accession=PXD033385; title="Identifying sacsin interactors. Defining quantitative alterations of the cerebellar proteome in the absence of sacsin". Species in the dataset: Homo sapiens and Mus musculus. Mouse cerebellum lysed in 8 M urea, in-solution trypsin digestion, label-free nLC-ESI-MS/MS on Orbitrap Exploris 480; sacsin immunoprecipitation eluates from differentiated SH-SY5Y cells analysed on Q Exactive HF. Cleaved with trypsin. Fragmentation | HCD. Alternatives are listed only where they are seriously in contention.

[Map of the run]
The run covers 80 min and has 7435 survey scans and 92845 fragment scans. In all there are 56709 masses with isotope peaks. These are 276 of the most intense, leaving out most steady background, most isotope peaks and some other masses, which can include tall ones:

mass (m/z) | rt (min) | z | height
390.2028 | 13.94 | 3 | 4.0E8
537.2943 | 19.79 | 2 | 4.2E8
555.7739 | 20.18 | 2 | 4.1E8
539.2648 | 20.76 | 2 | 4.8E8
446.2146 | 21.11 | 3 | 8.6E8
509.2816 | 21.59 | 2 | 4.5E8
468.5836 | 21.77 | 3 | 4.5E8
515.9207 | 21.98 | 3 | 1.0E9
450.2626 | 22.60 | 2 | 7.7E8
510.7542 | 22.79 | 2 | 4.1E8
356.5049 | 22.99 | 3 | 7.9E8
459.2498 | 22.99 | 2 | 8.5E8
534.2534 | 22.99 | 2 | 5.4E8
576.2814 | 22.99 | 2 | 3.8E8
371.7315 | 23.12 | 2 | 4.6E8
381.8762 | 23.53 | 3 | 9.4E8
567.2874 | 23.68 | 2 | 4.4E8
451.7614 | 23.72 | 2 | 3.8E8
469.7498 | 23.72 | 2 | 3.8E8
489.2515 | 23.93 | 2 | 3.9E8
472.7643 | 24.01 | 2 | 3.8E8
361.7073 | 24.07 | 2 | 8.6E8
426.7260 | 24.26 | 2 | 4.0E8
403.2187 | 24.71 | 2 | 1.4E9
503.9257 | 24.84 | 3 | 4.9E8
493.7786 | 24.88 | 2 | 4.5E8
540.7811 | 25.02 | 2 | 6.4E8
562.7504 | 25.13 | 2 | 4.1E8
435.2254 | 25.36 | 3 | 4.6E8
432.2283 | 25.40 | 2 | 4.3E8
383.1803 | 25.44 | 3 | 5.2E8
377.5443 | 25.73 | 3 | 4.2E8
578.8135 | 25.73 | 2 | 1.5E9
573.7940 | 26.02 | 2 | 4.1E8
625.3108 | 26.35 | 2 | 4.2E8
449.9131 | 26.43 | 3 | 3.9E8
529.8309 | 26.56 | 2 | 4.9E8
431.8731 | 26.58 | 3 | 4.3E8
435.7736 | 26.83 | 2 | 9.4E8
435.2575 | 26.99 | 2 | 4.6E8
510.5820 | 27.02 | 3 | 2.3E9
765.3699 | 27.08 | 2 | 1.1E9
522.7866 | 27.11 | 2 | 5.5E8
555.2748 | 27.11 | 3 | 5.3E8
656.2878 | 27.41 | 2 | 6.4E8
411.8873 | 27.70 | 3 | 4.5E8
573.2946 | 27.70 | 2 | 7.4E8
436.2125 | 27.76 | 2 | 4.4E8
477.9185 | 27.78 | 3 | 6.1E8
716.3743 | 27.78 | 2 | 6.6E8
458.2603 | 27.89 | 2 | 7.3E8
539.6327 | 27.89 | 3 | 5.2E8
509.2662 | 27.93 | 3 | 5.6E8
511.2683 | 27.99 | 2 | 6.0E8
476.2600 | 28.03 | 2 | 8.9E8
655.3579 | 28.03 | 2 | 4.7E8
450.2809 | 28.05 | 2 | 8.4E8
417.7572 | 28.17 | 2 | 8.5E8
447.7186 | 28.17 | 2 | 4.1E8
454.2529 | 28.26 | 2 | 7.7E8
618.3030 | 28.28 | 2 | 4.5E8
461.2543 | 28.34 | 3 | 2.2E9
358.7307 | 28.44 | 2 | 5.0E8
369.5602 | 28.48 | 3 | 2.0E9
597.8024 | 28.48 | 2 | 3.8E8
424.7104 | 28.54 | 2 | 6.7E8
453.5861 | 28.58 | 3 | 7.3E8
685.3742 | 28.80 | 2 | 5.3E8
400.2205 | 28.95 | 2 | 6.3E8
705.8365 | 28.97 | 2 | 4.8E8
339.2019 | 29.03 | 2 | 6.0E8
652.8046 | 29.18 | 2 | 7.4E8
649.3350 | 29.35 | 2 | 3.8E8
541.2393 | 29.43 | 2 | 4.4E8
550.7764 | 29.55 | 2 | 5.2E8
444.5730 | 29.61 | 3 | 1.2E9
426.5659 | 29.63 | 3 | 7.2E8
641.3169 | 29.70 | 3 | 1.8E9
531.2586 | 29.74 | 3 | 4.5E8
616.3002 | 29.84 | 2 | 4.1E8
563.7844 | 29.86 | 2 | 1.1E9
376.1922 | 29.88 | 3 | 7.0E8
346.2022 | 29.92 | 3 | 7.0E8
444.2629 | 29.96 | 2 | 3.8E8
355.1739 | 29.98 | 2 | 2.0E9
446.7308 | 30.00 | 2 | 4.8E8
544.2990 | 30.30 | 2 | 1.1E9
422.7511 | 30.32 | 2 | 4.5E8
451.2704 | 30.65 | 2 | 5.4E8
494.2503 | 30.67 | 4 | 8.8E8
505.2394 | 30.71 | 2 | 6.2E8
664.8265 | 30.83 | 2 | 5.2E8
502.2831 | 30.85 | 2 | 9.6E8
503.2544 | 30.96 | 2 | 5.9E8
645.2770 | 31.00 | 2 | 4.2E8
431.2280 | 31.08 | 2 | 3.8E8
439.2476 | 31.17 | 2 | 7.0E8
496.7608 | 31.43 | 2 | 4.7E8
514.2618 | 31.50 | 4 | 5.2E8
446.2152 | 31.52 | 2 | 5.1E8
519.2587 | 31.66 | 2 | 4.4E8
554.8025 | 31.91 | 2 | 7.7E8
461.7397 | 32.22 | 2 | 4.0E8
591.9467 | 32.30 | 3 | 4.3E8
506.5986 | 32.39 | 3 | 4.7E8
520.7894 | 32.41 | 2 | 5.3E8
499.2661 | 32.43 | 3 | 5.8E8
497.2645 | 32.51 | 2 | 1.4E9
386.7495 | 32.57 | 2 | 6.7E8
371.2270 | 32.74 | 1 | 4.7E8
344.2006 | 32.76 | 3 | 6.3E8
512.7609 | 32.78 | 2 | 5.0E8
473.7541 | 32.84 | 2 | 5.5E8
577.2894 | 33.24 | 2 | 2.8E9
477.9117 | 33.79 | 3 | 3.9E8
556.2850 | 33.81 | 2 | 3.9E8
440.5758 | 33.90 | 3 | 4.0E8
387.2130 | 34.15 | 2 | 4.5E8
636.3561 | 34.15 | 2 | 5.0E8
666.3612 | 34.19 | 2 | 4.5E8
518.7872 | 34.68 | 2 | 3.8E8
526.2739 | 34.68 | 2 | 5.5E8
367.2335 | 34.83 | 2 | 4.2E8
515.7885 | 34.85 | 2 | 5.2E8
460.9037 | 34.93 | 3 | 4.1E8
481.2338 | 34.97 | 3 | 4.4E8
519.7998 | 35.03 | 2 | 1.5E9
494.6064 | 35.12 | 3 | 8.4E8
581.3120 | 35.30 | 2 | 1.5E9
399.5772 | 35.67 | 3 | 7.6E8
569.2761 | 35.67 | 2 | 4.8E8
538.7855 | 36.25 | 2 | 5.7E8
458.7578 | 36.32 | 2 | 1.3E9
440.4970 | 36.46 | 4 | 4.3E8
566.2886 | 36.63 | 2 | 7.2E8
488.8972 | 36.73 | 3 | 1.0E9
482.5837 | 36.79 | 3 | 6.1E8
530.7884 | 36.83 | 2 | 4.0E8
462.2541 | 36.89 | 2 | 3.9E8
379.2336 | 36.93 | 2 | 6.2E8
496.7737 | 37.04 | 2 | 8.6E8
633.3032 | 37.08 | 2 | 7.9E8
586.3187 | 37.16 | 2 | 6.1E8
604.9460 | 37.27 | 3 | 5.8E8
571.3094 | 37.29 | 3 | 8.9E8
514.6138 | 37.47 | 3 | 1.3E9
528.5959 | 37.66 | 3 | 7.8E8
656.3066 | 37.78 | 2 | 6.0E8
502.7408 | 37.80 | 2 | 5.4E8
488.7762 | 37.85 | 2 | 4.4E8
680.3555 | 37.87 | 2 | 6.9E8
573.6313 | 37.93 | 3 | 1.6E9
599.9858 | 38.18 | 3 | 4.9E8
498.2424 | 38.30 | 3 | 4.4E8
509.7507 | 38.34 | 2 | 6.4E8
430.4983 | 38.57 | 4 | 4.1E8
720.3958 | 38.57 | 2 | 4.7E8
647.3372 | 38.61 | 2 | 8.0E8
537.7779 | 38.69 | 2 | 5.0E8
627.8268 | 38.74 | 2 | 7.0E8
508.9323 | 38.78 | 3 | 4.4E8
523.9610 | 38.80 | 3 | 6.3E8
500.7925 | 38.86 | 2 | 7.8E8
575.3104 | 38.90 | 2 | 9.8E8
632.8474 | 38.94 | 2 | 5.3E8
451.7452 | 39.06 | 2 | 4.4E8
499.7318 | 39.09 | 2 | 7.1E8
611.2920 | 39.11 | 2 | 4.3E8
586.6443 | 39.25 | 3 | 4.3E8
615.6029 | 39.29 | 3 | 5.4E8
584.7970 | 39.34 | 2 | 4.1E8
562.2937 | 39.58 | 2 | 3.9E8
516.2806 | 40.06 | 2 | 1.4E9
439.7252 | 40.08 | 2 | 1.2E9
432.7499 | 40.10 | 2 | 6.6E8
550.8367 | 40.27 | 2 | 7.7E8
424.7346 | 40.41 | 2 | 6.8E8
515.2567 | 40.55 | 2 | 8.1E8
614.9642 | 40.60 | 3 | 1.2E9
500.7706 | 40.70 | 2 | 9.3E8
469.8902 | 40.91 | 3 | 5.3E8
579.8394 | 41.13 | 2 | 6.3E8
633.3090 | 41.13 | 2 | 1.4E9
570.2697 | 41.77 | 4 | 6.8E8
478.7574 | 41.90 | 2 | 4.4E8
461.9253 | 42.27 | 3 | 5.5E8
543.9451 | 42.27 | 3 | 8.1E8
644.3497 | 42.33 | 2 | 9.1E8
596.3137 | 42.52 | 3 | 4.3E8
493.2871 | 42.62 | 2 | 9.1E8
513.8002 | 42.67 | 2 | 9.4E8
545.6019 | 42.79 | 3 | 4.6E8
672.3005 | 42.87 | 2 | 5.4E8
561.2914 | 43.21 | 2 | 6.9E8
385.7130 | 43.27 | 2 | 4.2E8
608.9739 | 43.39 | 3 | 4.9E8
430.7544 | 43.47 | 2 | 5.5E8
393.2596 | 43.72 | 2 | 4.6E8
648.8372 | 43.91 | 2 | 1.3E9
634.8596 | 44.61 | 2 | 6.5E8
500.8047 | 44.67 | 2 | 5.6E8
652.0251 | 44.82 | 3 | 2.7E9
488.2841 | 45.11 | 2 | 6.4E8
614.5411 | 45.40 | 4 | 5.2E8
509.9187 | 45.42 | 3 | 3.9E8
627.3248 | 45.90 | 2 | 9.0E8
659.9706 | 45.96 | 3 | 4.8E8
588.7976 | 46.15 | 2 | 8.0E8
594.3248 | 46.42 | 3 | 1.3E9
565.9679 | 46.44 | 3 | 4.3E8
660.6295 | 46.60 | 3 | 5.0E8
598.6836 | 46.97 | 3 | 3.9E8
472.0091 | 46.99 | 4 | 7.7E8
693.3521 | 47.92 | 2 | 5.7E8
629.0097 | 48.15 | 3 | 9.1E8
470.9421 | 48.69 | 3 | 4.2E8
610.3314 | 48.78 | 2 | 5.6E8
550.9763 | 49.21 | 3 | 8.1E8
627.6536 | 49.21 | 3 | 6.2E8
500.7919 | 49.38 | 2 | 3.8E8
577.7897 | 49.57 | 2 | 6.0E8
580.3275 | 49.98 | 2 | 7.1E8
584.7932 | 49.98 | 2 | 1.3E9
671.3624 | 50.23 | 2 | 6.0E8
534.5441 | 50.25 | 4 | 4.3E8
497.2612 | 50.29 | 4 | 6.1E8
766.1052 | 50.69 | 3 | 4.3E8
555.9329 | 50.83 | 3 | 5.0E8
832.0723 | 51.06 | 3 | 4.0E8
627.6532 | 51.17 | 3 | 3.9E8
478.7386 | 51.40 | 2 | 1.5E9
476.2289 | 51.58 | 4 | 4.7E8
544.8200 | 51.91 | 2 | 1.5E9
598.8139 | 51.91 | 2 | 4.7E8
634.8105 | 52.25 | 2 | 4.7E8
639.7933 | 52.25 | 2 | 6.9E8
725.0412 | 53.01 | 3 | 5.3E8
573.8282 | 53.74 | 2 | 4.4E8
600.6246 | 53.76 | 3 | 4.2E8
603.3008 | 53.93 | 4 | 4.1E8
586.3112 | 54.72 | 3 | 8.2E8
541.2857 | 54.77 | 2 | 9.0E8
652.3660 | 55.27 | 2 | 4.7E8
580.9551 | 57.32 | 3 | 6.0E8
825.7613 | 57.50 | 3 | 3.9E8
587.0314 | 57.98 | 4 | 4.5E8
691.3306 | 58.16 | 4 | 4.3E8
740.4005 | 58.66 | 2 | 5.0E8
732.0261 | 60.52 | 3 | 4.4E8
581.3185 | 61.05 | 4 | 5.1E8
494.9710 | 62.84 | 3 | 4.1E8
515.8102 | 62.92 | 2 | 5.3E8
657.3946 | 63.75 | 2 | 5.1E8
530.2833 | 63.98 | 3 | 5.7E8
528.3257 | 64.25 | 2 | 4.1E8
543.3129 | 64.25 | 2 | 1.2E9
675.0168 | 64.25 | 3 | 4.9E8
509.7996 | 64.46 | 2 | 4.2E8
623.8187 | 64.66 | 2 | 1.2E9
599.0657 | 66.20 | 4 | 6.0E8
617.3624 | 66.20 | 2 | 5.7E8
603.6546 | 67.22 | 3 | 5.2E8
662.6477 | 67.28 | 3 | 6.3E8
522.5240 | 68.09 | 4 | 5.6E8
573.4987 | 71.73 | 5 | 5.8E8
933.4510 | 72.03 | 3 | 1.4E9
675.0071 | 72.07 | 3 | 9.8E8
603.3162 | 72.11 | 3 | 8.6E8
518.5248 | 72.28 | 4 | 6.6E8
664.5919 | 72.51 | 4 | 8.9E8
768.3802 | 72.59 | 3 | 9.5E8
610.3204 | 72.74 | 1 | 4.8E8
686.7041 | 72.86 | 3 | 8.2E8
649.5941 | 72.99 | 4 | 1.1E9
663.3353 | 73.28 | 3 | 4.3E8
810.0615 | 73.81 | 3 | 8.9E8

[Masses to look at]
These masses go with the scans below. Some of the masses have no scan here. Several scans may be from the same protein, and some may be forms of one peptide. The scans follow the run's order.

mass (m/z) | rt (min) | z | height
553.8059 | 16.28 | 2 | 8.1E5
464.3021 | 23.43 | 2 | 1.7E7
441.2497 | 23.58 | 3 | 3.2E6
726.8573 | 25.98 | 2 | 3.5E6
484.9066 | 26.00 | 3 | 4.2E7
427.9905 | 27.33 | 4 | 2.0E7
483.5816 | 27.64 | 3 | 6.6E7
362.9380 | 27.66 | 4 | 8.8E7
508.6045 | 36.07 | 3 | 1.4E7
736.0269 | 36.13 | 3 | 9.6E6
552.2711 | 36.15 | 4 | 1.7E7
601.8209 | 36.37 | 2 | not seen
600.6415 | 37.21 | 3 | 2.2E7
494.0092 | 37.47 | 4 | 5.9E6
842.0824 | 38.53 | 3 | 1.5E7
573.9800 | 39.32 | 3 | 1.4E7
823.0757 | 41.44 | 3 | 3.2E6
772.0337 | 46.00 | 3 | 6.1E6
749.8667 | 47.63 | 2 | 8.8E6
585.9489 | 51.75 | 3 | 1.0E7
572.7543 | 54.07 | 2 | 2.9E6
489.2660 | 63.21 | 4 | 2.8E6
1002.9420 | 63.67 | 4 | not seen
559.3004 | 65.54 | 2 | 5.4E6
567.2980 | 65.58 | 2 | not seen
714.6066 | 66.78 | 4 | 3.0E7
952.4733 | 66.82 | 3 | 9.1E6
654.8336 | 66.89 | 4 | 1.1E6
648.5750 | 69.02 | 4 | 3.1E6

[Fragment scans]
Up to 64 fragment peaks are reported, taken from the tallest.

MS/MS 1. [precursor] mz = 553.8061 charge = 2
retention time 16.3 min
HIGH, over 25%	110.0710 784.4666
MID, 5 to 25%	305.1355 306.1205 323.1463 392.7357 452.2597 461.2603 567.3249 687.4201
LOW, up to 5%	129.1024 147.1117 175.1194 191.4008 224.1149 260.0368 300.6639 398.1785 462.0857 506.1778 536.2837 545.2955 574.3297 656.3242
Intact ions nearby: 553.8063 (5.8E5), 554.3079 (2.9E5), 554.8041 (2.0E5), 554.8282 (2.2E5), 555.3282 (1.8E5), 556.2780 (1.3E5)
Plausible peptides: unidentified

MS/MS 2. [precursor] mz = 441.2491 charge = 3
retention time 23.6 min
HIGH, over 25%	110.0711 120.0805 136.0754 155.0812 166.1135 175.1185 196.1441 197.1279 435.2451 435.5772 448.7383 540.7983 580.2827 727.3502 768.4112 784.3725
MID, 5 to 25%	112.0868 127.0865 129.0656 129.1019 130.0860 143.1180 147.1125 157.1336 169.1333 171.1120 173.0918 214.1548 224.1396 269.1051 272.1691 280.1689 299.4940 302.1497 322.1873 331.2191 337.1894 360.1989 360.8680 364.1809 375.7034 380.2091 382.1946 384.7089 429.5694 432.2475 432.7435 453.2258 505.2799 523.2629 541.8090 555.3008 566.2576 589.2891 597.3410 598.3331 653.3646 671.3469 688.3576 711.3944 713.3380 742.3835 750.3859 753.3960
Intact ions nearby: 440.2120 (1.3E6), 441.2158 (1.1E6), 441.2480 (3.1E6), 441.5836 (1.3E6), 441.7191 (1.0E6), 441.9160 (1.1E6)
Plausible peptides: {"QIALHAELDRR": "high, 99%"}
Protein: DCC-interacting protein 13-alpha (Appl1, Q8K3H0)
Matched peaks: y9^2 (540.80), prec-NH3^3 (435.58), prec-H2O^3 (435.25), y7^2 (448.74), imm. H (110.07), y2^2 (166.11), y1 (175.12), a2 (214.15), y8^2 (505.28), y6^2 (380.21), y2 (331.22), y10^2 (597.34), imm. R-NH3 (112.09), y4^2 (280.17), b2-H2O (224.14), int(ALH) (322.19), y9^3 (360.87), y8^3 (337.19), y6-NH3 (742.38), y5-NH3 (671.35)

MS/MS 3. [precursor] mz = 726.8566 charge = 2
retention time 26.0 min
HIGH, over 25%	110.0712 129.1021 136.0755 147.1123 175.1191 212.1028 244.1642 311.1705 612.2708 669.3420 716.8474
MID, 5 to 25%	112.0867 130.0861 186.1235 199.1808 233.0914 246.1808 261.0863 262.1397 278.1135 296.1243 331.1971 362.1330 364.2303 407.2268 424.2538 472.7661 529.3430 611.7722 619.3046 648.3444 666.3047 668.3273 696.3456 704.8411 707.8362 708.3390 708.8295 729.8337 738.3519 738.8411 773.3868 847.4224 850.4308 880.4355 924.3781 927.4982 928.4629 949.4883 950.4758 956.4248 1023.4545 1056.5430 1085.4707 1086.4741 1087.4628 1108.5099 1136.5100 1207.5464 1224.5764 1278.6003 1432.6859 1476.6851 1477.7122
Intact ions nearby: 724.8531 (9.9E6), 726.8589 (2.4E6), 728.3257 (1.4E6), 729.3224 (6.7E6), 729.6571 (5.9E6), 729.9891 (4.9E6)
Plausible peptides: {"DTYEGSRDVLAAR": "high, 99%"}
Protein: Reticulon-4 (Rtn4, Q99P72)
Matched peaks: y12^2 (669.34), imm. Y (136.08), y1 (175.12), y9^2 (472.77), b12 (1278.60), y9-NH3 (927.50), y5 (529.34), b8 (924.38), b11 (1207.55), imm. R-NH3 (112.09), y10-NH3 (1056.54), b3-H2O (362.13), b10 (1136.51), b9 (1023.45)

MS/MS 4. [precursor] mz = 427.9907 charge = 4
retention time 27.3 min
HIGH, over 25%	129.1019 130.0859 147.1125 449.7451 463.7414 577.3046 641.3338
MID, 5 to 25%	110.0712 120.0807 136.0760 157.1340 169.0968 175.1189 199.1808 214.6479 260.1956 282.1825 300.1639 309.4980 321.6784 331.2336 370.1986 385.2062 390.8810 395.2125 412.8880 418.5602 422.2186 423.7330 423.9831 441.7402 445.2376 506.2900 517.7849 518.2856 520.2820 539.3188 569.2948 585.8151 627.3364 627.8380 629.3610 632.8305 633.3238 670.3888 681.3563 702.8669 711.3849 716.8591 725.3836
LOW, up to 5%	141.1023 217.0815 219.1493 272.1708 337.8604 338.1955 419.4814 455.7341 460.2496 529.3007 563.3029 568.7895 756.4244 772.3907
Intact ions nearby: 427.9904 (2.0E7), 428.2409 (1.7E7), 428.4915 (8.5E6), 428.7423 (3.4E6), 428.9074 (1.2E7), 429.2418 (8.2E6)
Plausible peptides: {"RMPTRFHINQPALK": "high, 99%"}
Protein: Outer mitochondrial transmembrane helix translocase (Atad1, Q9D5T0)
Matched peaks: b7^2 (463.74), b9^2 (577.30), b10^2 (641.33), y1-H2O (129.10), y1-NH3 (130.09), y1 (147.11), b3 (385.21), b8^2 (520.28), y2 (260.20), int(PA) (169.10), imm. H (110.07), b7^3 (309.50), b12^2 (725.38), b5^2 (321.68), y6 (670.39), int(PAL) (282.18), imm. F (120.08), y13^3 (518.29), y4^2 (214.65), b12-NH3^2 (716.86), y5-NH3 (539.32), y3 (331.23), b11-NH3^2 (681.36), b9-NH3^2 isotope (569.29), prec-NH3^4 (423.73), b6^2 (395.21), b9-NH3^2 (568.79), int(PA-CO) (141.10), b6-NH3 (772.39), b11^3 (460.25)

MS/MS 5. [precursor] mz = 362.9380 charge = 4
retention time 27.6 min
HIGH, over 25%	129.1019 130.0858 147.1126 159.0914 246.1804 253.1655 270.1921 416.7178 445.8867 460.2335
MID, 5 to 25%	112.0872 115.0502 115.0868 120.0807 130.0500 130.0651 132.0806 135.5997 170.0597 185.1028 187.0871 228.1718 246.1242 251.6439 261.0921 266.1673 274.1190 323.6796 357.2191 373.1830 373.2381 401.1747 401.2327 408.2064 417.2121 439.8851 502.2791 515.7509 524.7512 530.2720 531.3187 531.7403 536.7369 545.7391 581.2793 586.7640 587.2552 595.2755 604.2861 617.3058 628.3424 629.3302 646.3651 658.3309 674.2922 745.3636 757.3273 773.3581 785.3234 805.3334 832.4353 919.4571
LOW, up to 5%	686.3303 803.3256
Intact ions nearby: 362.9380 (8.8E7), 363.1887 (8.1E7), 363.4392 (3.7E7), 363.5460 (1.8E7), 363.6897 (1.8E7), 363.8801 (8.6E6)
Plausible peptides: {"LRMESWDREVK": "high, 99%"}
Protein: NADH dehydrogenase [ubiquinone] 1 beta subcomplex subunit 9 (Ndufb9, Q9CQJ8)
Matched peaks: b2-NH3 (253.17), b2 (270.19), y1-H2O (129.10), y1 (147.11), y1-NH3 (130.09), imm. W (159.09), y10^3 (445.89), y7^2 (460.23), y6^2 (416.72), y2 (246.18), b3 (401.23), y5^2 (323.68), y8-H2O^2 (515.75), int(SW-CO) (246.12), b4 (530.27), y6-NH3^2 (408.21), imm. R-NH3 (112.09), a3 (373.24), int(DRE) (401.17), y6 (832.44), int(WDRE) (587.26), y5-NH3 (629.33), y5-H2O (628.34), a4 (502.28), y4 (531.32), int(ME) (261.09), y4^2 (266.17), int(SW) (274.12), y7 (919.46), b5 (617.31), y8^2 (524.75), y2-H2O (228.17), b2^2 (135.60)

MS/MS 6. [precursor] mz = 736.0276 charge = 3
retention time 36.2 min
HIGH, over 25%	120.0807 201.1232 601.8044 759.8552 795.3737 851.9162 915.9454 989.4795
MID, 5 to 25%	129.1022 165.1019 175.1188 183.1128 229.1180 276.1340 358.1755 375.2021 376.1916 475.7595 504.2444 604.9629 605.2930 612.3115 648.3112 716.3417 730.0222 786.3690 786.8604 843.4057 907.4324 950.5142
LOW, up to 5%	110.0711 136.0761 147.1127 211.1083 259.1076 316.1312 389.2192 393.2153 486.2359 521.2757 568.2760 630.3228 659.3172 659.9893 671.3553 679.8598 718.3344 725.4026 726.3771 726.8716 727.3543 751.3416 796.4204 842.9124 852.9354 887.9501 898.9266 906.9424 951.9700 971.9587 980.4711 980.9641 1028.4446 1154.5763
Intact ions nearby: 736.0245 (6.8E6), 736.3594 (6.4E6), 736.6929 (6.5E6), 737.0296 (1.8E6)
Plausible peptides: {"EVFQIASNDHDAAINRYSR": "high, 99%"}
Protein: DCC-interacting protein 13-alpha (Appl1, Q8K3H0)
Matched peaks: y14^2 (795.37), y15^2 (851.92), y13^2 (759.86), y10^2 (601.80), y17^2 (989.48), imm. F (120.08), y16^2 (915.95), a2 (201.12), int(FQ) (276.13), y16-NH3^2 (907.43), b2 (229.12), y14-NH3^2 (786.86), y8 (950.51), prec-H2O^3 (730.02), y12^2 (716.34), y15-NH3^2 (843.41), y14-H2O^2 (786.37), int(VFQ) (375.20), y8^2 (475.76), y1 (175.12), b3-H2O (358.18), b4 (504.24), imm. H (110.07), y17-NH3^2 (980.96), y16-H2O^2 (906.94), y15-H2O^2 (842.91), y17^3 (659.99), y13-NH3^2 (751.34), y11^2 (659.32), b4-H2O (486.24), imm. Y (136.08), b2-H2O (211.11), int(FQI) (389.22), y17-H2O^2 (980.47)

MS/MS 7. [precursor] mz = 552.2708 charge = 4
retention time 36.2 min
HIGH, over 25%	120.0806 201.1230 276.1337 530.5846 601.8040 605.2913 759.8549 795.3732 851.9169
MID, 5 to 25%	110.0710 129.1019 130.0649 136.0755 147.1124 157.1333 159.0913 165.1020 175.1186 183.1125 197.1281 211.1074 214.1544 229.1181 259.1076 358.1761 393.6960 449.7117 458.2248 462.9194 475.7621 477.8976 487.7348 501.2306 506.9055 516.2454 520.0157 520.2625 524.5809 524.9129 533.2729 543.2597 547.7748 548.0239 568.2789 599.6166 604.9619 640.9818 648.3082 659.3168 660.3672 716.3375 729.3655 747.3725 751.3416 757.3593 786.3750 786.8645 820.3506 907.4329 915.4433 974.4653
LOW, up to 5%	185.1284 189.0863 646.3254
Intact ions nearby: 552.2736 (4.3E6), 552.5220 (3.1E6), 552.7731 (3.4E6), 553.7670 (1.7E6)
The same neutral mass as scan 6, at another charge and at about the same time. The peaks in common include scan 6's y1, y8^2, y10^2, y11^2, y12^2, y13^2, y14^2 and y15^2.
Plausible peptides: {"EVFQIASNDHDAAINRYSR": "high, 99%"}
Protein: DCC-interacting protein 13-alpha (Appl1, Q8K3H0)
Matched peaks: imm. F (120.08), y14^2 (795.37), y14^3 (530.58), a2 (201.12), y13^2 (759.85), y15^2 (851.92), int(FQ) (276.13), y10^2 (601.80), y13^3 (506.91), y15^3 (568.28), y1 (175.12), y12^2 (716.34), b2 (229.12), y8^2 (475.76), y9^2 (533.27), y11^2 (659.32), y12^3 (477.90), imm. H (110.07), y14-NH3^2 (786.86), y14-H2O^2 (786.38), imm. Y (136.08), y13-NH3^2 (751.34), int(IA-CO) (157.13), b3-H2O (358.18), b2-H2O (211.11), y16-NH3^2 (907.43), int(IA) (185.13)

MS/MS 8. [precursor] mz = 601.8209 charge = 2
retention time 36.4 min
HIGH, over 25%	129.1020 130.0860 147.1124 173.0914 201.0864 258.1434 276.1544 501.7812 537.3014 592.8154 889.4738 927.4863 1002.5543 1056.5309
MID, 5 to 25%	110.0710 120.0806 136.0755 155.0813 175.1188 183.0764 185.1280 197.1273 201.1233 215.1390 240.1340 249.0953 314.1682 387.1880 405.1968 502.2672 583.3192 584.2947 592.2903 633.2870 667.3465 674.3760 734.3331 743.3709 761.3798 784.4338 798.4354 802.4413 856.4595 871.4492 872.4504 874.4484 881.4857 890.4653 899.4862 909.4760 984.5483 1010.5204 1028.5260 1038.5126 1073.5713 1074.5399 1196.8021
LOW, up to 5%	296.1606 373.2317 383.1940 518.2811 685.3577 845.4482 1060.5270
Plausible peptides: {"EALSQRLEEK": "high, 99%"}
Protein: Myosin-10 (Myh10, Q61879)
Matched peaks: prec-H2O^2 (592.82), y7 (889.47), y1-H2O (129.10), b8 (927.49), y8 (1002.55), b2 (201.09), y1 (147.11), a2 (173.09), y8^2 (501.78), b9 (1056.53), y2-H2O (258.14), y9^2 (537.30), y2 (276.15), y1-NH3 (130.09), b8-H2O (909.48), y6 (802.44), b2-H2O (183.08), b9-H2O (1038.51), a8 (899.49), y7-NH3 (872.45), y5 (674.38), y6-H2O (784.43), y3 (405.20), y3-H2O (387.19), b6-H2O (667.35), int(LS) (201.12), y8-H2O (984.55), int(AL) (185.13), b3 (314.17), b3-H2O (296.16), y4 (518.28), b4-H2O (383.19), b6 (685.36)

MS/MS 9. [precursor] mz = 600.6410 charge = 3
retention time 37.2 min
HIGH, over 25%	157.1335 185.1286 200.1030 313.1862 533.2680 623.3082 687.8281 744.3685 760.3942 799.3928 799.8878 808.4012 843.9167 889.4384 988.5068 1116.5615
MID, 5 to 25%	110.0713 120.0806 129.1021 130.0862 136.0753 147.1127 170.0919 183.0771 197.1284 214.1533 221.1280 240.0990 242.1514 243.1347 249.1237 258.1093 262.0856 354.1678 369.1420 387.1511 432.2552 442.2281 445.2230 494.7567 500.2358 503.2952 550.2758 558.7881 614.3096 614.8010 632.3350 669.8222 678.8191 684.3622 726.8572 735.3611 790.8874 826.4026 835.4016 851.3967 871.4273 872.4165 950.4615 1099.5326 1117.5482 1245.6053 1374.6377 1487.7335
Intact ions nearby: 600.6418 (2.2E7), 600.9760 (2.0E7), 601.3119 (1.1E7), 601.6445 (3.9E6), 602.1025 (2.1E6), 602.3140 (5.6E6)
Plausible peptides: {"IAQLEEQVEQEAREK": "high, 99%"}
Protein: Myosin-11 (Myh11, O08638)
Matched peaks: y14^2 (843.92), y12^2 (744.37), y13-NH3^2 (799.89), y7 (889.44), a2 (157.13), y11^2 (687.83), y13^2 (808.40), b2 (185.13), y13-H2O^2 (799.39), y8 (988.51), y6 (760.39), int(AQ) (200.10), b3 (313.19), y9 (1116.56), y10^2 (623.31), y10 (1245.61), y11-H2O^2 (678.82), y11 (1374.64), y1-H2O (129.10), y1 (147.11), y4 (503.30), y5 (632.34), int(QL-CO) (214.15), y9-NH3 (1099.53), y12 (1487.73), y9-NH3^2 (550.28), int(EQ) (258.11), y12-H2O^2 (735.36), y14-NH3^2 (835.40), y7-H2O (871.43), int(QLEE) (500.24), y3 (432.26), int(EEQ) (387.15), y7-NH3 (872.42), int(LE) (243.13), y9^2 (558.79), int(QL) (242.15), y1-NH3 (130.09), int(EQ-H2O) (240.10), y7^2 (445.22), y8^2 (494.76), y10-NH3^2 (614.80), int(EEQ-H2O) (369.14), b6 (684.36), int(AQLE) (442.23)

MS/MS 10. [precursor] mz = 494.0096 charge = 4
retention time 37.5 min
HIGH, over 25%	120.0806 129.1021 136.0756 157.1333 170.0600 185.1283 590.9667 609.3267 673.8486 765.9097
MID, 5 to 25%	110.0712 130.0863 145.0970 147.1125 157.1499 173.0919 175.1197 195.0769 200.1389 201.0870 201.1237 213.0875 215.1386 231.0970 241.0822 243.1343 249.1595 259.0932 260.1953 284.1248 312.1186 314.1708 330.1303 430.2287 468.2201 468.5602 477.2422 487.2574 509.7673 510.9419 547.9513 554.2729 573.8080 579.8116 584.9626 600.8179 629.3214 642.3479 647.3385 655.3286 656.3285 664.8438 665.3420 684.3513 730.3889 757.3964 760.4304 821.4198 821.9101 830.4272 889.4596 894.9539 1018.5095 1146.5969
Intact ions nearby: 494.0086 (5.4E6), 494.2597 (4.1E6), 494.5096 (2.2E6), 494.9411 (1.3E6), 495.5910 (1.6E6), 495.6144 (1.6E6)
Plausible peptides: {"ALEEALEAKEELERTNK": "high, 99%"}
Protein: Myosin-11 (Myh11, O08638)
Matched peaks: a2 (157.13), y1-H2O (129.10), y11^2 (673.85), y10^2 (609.33), y13^2 (765.91), b2 (185.13), y12^2 (730.39), y1 (147.11), y8 (1018.51), int(EE-CO) (231.10), int(LE-CO) (215.14), y1-NH3 (130.09), y11-NH3^2 (665.34), y11-H2O^2 (664.84), b12-NH3^2 (655.33), y14^2 (830.43), y9^2 (573.81), int(EE) (259.09), int(LE) (243.13), int(EE-H2O) (241.08), y6 (760.43), y13^3 (510.94), y3-NH3^2 (173.09), y14-H2O^2 (821.42), b3 (314.17), int(EEA-H2O) (312.12), y12^3 (487.26), y14-NH3^2 (821.91), y13-NH3^2 (757.40), y5 (647.34), int(EA) (201.09), int(EEA) (330.13), int(AK) (200.14), y15^2 (894.95), y10-NH3^2 (600.82)

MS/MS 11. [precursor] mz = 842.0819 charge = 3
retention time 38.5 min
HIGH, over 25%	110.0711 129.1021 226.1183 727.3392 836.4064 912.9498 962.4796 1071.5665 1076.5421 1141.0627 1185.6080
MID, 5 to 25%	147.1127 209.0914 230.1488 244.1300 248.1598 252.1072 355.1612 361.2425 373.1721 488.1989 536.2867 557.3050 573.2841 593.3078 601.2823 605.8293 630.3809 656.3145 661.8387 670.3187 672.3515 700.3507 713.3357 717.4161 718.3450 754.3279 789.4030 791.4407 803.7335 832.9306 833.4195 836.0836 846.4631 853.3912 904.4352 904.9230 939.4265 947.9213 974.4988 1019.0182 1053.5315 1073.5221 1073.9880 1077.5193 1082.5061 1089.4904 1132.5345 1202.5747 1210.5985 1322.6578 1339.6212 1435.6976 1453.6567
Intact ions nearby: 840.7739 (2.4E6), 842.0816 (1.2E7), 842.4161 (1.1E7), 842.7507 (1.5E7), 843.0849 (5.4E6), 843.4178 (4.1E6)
Plausible peptides: {"DKEDLVC(cam)SAALHNPQESPATLTK": "high, 99%"}
Protein: Reticulon-4 (Rtn4, Q99P72)
Matched peaks: y10 (1071.57), y17^2 (912.95), b13^2 (727.34), y1-H2O (129.10), y21^2 (1141.06), prec-NH3^3 (836.41), y18^2 (962.48), y11 (1185.61), b2-H2O (226.12), y20^2 (1076.54), imm. H (110.07), b11 (1202.57), y10^2 (536.29), b12^2 (670.32), b6 (700.35), y2 (248.16), b2 (244.13), y6 (630.38), y19^2 (1019.02), b4 (488.20), b3 (373.17), y12^2 (661.84), y16^2 (832.93), prec-H2O^3 (836.08), b5 (601.28), y12 (1322.66), y7 (717.42), y1 (147.11), b10 (1089.49), b3-H2O (355.16), y8 (846.46), b13-H2O^2 (718.35), b13 (1453.66), a6 (672.35), int(HN) (252.11), y3 (361.24), b17-NH3^2 (939.43), b20-NH3^2 (1073.99), b17^2 (947.92), a5 (573.28), b12 (1339.62), y21-NH3^2 (1132.53), y2-H2O (230.15), b20^2 (1082.51), y11^2 (593.31), y15^2 (789.40), y9 (974.50)

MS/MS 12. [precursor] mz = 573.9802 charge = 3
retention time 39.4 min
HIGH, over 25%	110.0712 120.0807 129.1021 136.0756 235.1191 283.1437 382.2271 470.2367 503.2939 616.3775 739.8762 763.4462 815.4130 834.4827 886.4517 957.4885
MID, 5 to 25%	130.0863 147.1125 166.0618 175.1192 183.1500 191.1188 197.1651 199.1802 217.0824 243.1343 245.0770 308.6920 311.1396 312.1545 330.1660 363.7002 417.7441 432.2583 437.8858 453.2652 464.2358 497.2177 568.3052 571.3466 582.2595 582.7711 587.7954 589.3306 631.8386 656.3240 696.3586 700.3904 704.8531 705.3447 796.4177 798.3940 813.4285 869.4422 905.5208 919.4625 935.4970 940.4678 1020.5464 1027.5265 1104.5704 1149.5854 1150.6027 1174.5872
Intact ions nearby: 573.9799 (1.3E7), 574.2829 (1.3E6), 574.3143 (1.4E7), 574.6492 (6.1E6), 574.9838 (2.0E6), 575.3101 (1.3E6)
Plausible peptides: {"KISEIEDAAFLAREK": "high, 99%"}
Protein: Erlin-2 (Erlin2, Q8BFZ9)
Matched peaks: y1-H2O (129.10), imm. F (120.08), y6 (763.45), y5 (616.38), y13^2 (739.88), y4 (503.29), y7 (834.48), b7 (815.41), b9-H2O^2 (470.24), b9 (957.49), b8 (886.45), y6^2 (382.23), y10 (1149.59), y14^2 (796.42), y9 (1020.55), y1 (147.11), y8 (905.52), b5 (571.35), y1-NH3 (130.09), int(SE) (217.08), y11^2 (631.84), prec-NH3^3 (568.31), y5^2 (308.69), y7^2 (417.74), y8^2 (453.27), int(ISE) (330.17), int(ED) (245.08), b7-NH3 (798.39), y3 (432.26), b9-NH3 (940.47), b6 (700.39), y12^2 (696.36), int(EI) (243.13), int(ISE-H2O) (312.15)

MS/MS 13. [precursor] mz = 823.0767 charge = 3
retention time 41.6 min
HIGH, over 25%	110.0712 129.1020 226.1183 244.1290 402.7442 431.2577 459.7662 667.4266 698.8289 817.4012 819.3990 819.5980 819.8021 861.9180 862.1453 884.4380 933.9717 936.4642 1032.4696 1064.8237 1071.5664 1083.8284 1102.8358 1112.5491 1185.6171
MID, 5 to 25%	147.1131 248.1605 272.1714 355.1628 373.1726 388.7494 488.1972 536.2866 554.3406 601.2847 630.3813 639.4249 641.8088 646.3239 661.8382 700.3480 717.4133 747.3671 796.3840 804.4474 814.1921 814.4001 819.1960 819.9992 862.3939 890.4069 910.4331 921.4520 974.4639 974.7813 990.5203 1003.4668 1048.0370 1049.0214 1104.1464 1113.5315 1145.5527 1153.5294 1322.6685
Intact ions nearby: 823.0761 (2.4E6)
Relative to scan 11, the neutral mass is about 57.02 Da lighter. Recurring here: that scan's y2, y6, y7, y10, y10^2, y11, y12 and y12^2. Shifted by that mass, divided by the ion's charge: scan 11's b10 to 1032.47, b11 to 1145.55, b12^2 to 641.81, b13^2 to 698.83, y17^2 to 884.44.
Plausible peptides: {"DKEDLVCSAALHNPQESPATLTK": "high, 99%"}
Protein: Reticulon-4 (Rtn4, Q99P72)
Matched peaks: y10 (1071.57), imm. H (110.07), y1-H2O (129.10), y21^2 (1112.55), y17^2 (884.44), b2-H2O (226.12), y18^2 (933.97), b13^2 (698.83), prec-NH3^3 (817.40), b2 (244.13), y11 (1185.62), b10 (1032.47), b19^2 (1003.47), y20^2 (1048.04), b4 (488.20), y2 (248.16), y19^2 (990.52), y10^2 (536.29), b3 (373.17), y12^2 (661.84), b11 (1145.55), y12 (1322.67), b5 (601.28), y6 (630.38), y7 (717.41), b3-H2O (355.16), y1 (147.11), b12^2 (641.81), b6 (700.35)

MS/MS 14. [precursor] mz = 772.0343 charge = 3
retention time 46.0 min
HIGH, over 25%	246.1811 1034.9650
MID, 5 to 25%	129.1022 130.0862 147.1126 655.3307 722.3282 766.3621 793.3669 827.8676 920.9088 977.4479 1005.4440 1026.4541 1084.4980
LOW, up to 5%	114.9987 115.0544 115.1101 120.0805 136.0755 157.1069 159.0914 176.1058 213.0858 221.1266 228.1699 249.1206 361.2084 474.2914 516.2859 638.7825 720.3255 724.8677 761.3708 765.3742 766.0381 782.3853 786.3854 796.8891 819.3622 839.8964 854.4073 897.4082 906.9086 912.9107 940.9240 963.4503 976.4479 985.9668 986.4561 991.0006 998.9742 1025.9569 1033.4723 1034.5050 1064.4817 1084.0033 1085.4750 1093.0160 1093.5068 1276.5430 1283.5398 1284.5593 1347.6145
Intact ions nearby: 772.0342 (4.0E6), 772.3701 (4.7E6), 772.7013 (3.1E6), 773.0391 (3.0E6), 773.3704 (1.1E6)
Plausible peptides: no confident match

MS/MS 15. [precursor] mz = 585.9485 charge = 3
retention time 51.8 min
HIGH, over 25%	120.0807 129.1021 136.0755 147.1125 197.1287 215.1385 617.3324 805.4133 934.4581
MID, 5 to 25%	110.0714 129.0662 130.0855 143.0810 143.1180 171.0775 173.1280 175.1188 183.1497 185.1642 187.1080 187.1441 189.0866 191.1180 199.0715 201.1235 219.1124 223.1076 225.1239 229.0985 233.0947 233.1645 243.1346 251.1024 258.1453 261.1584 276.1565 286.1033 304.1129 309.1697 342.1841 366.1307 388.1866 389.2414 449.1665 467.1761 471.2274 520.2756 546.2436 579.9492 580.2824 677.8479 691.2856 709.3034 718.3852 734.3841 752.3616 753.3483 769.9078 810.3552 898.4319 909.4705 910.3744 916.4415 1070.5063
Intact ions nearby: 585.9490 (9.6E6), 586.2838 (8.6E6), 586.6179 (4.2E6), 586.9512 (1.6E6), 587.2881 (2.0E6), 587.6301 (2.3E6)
Plausible peptides: {"EIYSDTLESTPMLEK": "high, 99%"}
Protein: Inositol polyphosphate-5-phosphatase A (Inpp5a, Q7TNC9)
Matched peaks: imm. Y (136.08), y5 (617.33), y7 (805.41), a2 (215.14), y8 (934.46), y1-H2O (129.10), y1 (147.11), b6-H2O (691.29), y5^2 (309.17), b2 (243.13), y8-H2O (916.44), b6 (709.30), int(SDT) (304.11), y4 (520.28), y1-NH3 (130.09), y6 (718.39), int(PMLE) (471.23), y3 (389.24), prec-NH3^3 (580.28), int(PML) (342.18), y2 (276.16), int(YS-CO) (223.11), int(SDT-H2O) (286.10), b2-H2O (225.12), prec-H2O^3 (579.95), b3-H2O (388.19), int(ST) (189.09), int(YSDT) (467.18), int(ST-H2O) (171.08), y2-H2O (258.15), int(YS) (251.10), int(YSD) (366.13), int(PM) (229.10)

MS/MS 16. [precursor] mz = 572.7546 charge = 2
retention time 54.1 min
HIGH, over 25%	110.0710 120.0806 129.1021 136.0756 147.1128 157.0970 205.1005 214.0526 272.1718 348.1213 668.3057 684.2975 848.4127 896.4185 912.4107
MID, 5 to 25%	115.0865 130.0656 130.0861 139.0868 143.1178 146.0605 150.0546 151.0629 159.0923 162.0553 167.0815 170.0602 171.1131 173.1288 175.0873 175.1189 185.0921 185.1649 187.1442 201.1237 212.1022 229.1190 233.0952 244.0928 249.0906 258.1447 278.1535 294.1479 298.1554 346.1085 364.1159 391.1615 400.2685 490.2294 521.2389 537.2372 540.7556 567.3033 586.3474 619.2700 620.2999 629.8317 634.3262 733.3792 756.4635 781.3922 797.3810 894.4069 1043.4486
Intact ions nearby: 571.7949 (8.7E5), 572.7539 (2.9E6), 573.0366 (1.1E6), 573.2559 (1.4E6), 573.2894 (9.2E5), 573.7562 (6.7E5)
Plausible peptides: {"TM(ox)DIFNEMK": "medium, 80%", "TMDIFNEM(ox)K": "very low, 20%"}
The peaks do not settle the modification site.
Protein: Reticulon-4 (Rtn4, Q99P72)
Matched peaks for the leading candidate: y1-H2O (129.10), y7 (896.42), y5 (668.31), y1 (147.11), imm. F (120.08), y1-NH3 (130.09), b2-CH4SO (185.09), y6 (781.39), y2 (278.15), y4 (521.24), b3 (364.12), b2 (249.09), int(FNE) (391.16), y8 (1043.45), prec-CH4SO^2 (540.76), int(DIFN) (490.23), b3-H2O (346.11)

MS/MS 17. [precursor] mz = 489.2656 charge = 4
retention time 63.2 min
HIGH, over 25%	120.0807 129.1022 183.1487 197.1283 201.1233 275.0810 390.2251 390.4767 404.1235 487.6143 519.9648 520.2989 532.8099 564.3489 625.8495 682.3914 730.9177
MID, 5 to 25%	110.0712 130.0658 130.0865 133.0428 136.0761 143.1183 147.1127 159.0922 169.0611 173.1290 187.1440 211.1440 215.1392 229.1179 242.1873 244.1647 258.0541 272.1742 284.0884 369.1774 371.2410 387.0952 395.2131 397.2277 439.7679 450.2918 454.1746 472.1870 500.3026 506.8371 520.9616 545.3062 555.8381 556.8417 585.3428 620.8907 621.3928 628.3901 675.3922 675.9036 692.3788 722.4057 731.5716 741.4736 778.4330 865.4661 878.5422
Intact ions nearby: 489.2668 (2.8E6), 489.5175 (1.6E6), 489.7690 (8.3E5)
Plausible peptides: {"(pyro)-EGDLPPLWWHIVTRPR": "medium, 70%"}
Protein: NADH dehydrogenase [ubiquinone] 1 beta subcomplex subunit 9 (Ndufb9, Q9CQJ8), if the peptide is right
Matched peaks: y12^3 isotope (520.30), y12^3 (519.96), y9^2 (625.85), y11^2 (730.92), y11^3 (487.61), y10^2 (682.39), y8^2 (532.81), y7^2 (439.77), imm. W (159.09), imm. H (110.07), b3 (284.09), y5 (628.39), y6^2 (371.24), y11-NH3^2 (722.41), y6 (741.47), y2 (272.17), b2 (169.06)

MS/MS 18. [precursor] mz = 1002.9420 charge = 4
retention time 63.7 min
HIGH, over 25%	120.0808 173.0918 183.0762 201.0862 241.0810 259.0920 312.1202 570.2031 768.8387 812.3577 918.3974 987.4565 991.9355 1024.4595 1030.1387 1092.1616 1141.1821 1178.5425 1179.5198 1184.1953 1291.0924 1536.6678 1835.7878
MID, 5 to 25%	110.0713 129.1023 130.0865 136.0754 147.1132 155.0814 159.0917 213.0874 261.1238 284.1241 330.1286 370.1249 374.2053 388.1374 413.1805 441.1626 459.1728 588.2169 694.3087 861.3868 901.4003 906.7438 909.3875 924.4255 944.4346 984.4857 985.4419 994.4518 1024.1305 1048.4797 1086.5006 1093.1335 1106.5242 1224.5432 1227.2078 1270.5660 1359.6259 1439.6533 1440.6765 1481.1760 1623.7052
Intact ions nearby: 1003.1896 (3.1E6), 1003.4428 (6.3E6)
Plausible peptides: {"EAEEEFWQNQHPQPYIFPDSPGGTSFERYECYK": "high, 99%"}
Protein: NADH dehydrogenase [ubiquinone] 1 beta subcomplex subunit 9 (Ndufb9, Q9CQJ8)
Matched peaks: y16^2 (918.40), y14^2 (812.36), y27^3 (1092.16), y17^2 (991.94), y20^2 (1178.54), y22^2 (1291.09), int(EE) (259.09), y28^3 (1141.18), y16 (1835.79), y25^3 (987.46), y13^2 (768.84), b2 (201.09), imm. F (120.08), y29^3 (1184.20), y26^3 (1030.14), int(EE-H2O) (241.08), y13 (1536.67), b3-H2O (312.12), b2-H2O (183.08), b5-H2O (570.20), a2 (173.09), b3 (330.13), y1-H2O (129.10), b4-H2O (441.16), int(EEE-H2O) (370.12), y18^2 (1048.48), y12 (1439.65), int(EEE) (388.14), y1 (147.11), int(PG) (155.08), imm. W (159.09), y30^3 (1227.21), y14 (1623.71), y6 (861.39), y16-H2O^2 (909.39), int(PD) (213.09), imm. H (110.07), int(PYI) (374.21), y23^3 (906.74), b4 (459.17), b5 (588.22), int(PY) (261.12), y9 (1224.54), imm. Y (136.08), y3 (413.18), y23^2 (1359.63), y1-NH3 (130.09)

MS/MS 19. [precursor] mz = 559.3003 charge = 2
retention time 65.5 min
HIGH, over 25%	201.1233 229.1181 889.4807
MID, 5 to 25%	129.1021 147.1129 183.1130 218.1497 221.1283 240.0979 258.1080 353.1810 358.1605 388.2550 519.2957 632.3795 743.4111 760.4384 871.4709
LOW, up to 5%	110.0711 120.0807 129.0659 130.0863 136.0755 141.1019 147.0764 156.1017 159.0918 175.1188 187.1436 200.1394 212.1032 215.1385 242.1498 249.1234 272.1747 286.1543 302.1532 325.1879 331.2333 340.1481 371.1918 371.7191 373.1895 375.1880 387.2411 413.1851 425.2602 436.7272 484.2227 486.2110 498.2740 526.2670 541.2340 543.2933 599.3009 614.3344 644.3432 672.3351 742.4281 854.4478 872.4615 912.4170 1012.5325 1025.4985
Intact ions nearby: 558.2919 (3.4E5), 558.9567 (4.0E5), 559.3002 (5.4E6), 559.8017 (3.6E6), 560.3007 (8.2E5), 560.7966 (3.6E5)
Plausible peptides: {"DLEQLMGIAK": "high, 99%"}
Protein: Sodium/calcium exchanger 2 (Slc8a2, Q8K596)
Matched peaks: a2 (201.12), y8 (889.48), b2 (229.12), y6 (632.38), y5 (519.30), y7 (760.44), y4 (388.26), y2 (218.15), y7-NH3 (743.41), y1 (147.11), int(EQ-H2O) (240.10), y1-H2O (129.10), y8-H2O (871.47), int(LEQ-H2O) (353.18), int(EQ) (258.11), b3 (358.16), int(LMG) (302.15), y8-NH3 (872.46), y1-NH3 (130.09), y2-H2O (200.14), int(LEQ) (371.19), int(QLM) (373.19), y3 (331.23), b5 (599.30), int(QL) (242.15), y8-NH3^2 (436.73), b3-H2O (340.15)

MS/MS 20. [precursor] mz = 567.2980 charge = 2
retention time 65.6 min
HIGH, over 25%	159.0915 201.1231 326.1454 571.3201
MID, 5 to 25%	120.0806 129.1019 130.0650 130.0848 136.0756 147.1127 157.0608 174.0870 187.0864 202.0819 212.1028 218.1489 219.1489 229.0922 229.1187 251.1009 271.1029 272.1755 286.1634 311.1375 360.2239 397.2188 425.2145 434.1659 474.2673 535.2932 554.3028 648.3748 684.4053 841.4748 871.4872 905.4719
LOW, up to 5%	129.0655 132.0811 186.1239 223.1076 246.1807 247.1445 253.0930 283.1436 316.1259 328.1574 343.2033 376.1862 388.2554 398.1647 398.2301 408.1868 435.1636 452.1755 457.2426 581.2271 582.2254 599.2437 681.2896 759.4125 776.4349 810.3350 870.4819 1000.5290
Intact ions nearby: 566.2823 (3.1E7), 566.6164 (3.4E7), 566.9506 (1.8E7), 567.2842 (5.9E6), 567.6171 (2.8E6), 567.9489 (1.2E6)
Against scan 19, the neutral mass is about 16.00 Da heavier. The peaks in common include scan 19's b2, y1, y2 and y4. Shifted by that mass: scan 19's y5 to 535.29, y6 to 648.37, y7 to 776.43, y8 to 905.47.
Plausible peptides: {"DLEQLM(ox)GIAK": "high, 99%"}
Protein: Sodium/calcium exchanger 2 (Slc8a2, Q8K596)
Matched peaks: a2 (201.12), b2 (229.12), y1 (147.11), y1-H2O (129.10), y8 (905.47), y6 (648.37), y2 (218.15), y8-CH4SO (841.47), y1-NH3 (130.08), y5 (535.29), y7 (776.43), y4 (388.26), y7-NH3 (759.41)
Likely also present: NSSYFVEWIPNNVK [z=3] - b2 (202.08), y2 (246.18), y3 (360.22), b4 (452.18), y4 (474.27), y5 (571.32), b5 (599.24), y6 (684.41), y7 (870.48)

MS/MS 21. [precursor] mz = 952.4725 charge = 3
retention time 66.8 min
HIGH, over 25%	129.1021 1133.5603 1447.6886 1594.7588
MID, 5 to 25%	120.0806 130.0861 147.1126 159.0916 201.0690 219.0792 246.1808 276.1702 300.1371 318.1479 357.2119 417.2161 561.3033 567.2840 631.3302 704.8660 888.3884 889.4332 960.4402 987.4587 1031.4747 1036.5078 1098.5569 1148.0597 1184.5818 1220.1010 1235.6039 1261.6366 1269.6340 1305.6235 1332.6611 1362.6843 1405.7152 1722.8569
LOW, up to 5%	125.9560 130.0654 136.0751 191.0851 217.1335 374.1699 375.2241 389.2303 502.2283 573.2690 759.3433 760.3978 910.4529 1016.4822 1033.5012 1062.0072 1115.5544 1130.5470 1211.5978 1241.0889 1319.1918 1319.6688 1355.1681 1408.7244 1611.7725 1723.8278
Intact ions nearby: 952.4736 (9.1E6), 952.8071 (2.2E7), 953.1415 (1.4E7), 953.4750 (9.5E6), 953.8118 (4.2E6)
Plausible peptides: {"MSVVAPVREEYADFKPFEQAWEVK": "high, 99%"}
Protein: Reticulon-4 (Rtn4, Q99P72)
Matched peaks: y9 (1133.56), y1-H2O (129.10), b13 (1447.69), b14 (1594.76), b3-H2O (300.14), y20^2 (1220.10), y19^2 (1184.58), y2 (246.18), y9^2 (567.28), y21^2 (1269.63), b3 (318.15), y1 (147.11), imm. F (120.08), b22^2 (1305.62), int(FK) (276.17), b2 (219.08), b15 (1722.86), b12 (1332.66), y11^2 (704.87), y10^2 (631.33), y8 (1036.51), b10 (1098.56), y7 (889.43), b20^2 (1148.06), b4 (417.22), y4 (561.30), imm. W (159.09), b2-H2O (201.07), y23^2 (1362.68), y3-H2O (357.21), y1-NH3 (130.09), a2 (191.09), b16^2 (910.45), int(PFEQAW) (759.34), y6 (760.40), int(PFEQA) (573.27), y11 (1408.72), int(PFEQ) (502.23), imm. Y (136.08), y20-NH3^2 (1211.60), b21^2 (1241.09), int(PFE) (374.17), y3 (375.22), y9-H2O (1115.55)

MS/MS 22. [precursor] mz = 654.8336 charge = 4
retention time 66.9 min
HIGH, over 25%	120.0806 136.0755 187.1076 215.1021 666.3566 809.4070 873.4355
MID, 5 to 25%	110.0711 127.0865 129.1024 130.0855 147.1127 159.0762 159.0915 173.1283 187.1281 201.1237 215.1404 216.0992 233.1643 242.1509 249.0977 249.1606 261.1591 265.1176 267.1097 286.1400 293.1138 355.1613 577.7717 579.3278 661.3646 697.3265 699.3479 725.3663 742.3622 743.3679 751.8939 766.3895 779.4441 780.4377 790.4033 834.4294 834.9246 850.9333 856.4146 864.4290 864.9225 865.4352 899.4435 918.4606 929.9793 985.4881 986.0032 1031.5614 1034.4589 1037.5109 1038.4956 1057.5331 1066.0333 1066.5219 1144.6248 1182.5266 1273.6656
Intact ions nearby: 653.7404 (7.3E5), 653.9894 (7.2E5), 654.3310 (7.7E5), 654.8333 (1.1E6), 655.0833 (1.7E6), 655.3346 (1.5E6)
Plausible peptides: {"DVASLGSQLQDTQELLQEETRQK": "high, 99%"}
Protein: Myosin-11 (Myh11, O08638)
Matched peaks: a2 (187.11), b2 (215.10), y14^2 (873.44), y13^2 (809.41), y14-NH3^2 (864.92), y15^2 (929.98), y12^2 (751.89), y7 (918.46), y1 (147.11), y18^2 (1066.03), y1-H2O (129.10), int(SL-CO) (173.13), y22^3 (834.43), y14-H2O^2 (864.43), y6 (790.40), y18-NH3^2 (1057.53), int(SQ) (216.10), y9 (1144.62), y17^2 (1037.51), b3 (286.14), y5 (661.36), y10 (1273.67), b4-H2O (355.16), int(AS) (159.08), int(SL) (201.12), y16-NH3^2 (985.49), int(QL) (242.15), y1-NH3 (130.09)

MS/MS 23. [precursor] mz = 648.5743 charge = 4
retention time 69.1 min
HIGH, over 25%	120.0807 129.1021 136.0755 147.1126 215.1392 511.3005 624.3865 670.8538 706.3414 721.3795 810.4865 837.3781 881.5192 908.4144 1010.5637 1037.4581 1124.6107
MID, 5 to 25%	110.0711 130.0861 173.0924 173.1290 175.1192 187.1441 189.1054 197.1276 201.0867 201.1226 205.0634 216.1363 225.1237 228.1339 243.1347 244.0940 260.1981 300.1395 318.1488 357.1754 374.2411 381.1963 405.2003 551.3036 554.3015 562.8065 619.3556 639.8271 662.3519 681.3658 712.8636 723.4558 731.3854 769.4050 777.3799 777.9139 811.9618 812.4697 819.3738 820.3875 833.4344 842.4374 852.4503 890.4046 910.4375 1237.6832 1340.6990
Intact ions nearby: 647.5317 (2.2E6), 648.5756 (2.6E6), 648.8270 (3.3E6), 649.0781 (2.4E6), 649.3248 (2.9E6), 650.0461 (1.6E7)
Plausible peptides: {"FSKVEDMAELTCLNEASVLHNLK": "high, 99%"}
Protein: Myosin-10 (Myh10, Q61879) (or a close relative)
Matched peaks: imm. F (120.08), y13^2 (721.38), y7 (810.49), y1-H2O (129.10), y8 (881.52), b9 (1037.46), b7 (837.38), int(LT) (215.14), b6 (706.34), y1 (147.11), y4 (511.30), y10 (1124.61), y9 (1010.56), b8 (908.41), y5 (624.39), y12^2 (670.85), imm. H (110.07), int(AE) (201.09), y14^2 (777.91), y3 (374.24), int(LT-H2O) (197.13), y11^2 (619.36), y10^2 (562.81), y1-NH3 (130.09), y6 (723.46), int(TC) (205.06), int(LN) (228.13), int(NE) (244.09), int(EL) (243.13), b8-H2O (890.40), int(LT-CO) (187.14), int(AE-CO) (173.09), y10-NH3^2 (554.30), y12 (1340.70), y15^2 (842.44), y13-NH3^2 (712.86), y11 (1237.68), y2 (260.20), y15-H2O^2 (833.43), int(LTC) (318.15), int(EL-H2O) (225.12), y12-NH3^2 (662.35), int(SK) (216.14), y14-NH3^2 (769.41), int(LTC-H2O) (300.14), int(LNE) (357.18), b7-H2O (819.37)

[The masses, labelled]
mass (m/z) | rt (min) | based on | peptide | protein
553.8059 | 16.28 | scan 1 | not assigned | -
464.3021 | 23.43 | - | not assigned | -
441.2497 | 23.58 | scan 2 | QIALHAELDRR | Appl1
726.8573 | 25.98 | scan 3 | DTYEGSRDVLAAR | Rtn4
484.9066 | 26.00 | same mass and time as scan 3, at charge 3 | DTYEGSRDVLAAR | Rtn4
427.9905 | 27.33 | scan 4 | RMPTRFHINQPALK | Atad1
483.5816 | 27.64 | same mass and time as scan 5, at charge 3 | LRMESWDREVK | Ndufb9
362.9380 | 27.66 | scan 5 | LRMESWDREVK | Ndufb9
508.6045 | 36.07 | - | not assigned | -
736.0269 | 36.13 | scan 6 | EVFQIASNDHDAAINRYSR | Appl1
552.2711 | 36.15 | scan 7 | EVFQIASNDHDAAINRYSR | Appl1
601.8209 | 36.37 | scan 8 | EALSQRLEEK | Myh10
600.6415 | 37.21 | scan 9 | IAQLEEQVEQEAREK | Myh11
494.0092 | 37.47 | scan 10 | ALEEALEAKEELERTNK | Myh11
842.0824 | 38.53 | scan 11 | DKEDLVC(cam)SAALHNPQESPATLTK | Rtn4
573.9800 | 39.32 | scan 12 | KISEIEDAAFLAREK | Erlin2
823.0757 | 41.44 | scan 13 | DKEDLVCSAALHNPQESPATLTK | Rtn4
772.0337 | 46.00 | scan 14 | not assigned | -
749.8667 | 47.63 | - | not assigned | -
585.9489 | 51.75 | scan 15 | EIYSDTLESTPMLEK | Inpp5a
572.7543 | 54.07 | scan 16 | TM(ox)DIFNEMK (site uncertain) | Rtn4
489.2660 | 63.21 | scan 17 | (pyro)-EGDLPPLWWHIVTRPR (uncertain) | Ndufb9, if the peptide is right
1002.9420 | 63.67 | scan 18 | EAEEEFWQNQHPQPYIFPDSPGGTSFERYECYK | Ndufb9
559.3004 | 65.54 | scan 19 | DLEQLMGIAK | Slc8a2
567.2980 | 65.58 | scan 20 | DLEQLM(ox)GIAK | Slc8a2
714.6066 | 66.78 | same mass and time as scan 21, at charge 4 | MSVVAPVREEYADFKPFEQAWEVK | Rtn4
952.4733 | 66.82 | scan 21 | MSVVAPVREEYADFKPFEQAWEVK | Rtn4
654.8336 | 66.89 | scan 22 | DVASLGSQLQDTQELLQEETRQK | Myh11
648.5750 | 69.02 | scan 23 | FSKVEDMAELTCLNEASVLHNLK | Myh10 (or a close relative)

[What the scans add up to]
- Scans 2, 6 and 7: 2 peptides of DCC-interacting protein 13-alpha (Appl1, Q8K3H0). These scans cover residues 131-149 and 623-633 of its 707 residues.
- Scans 3, 11, 13, 16 and 21: 4 peptides of Reticulon-4 (Rtn4, Q99P72). These scans cover residues 313-335 and 348-393 of its 1162 residues.
- Scans 5 and 18: 2 peptides of NADH dehydrogenase [ubiquinone] 1 beta subcomplex subunit 9 (Ndufb9, Q9CQJ8). These scans cover residues 66-98 and 128-138 of its 179 residues. Scan 17 may belong here too.
- Scans 8 and 23: 2 peptides of Myosin-10 (Myh10, Q61879). These scans cover residues 84-106 and 1402-1411 of its 1976 residues. 1 of the peptides could also come from a close relative.
- Scans 9, 10 and 22: 3 peptides of Myosin-11 (Myh11, O08638). These scans cover residues 1309-1331, 1491-1507 and 1823-1837 of its 1972 residues.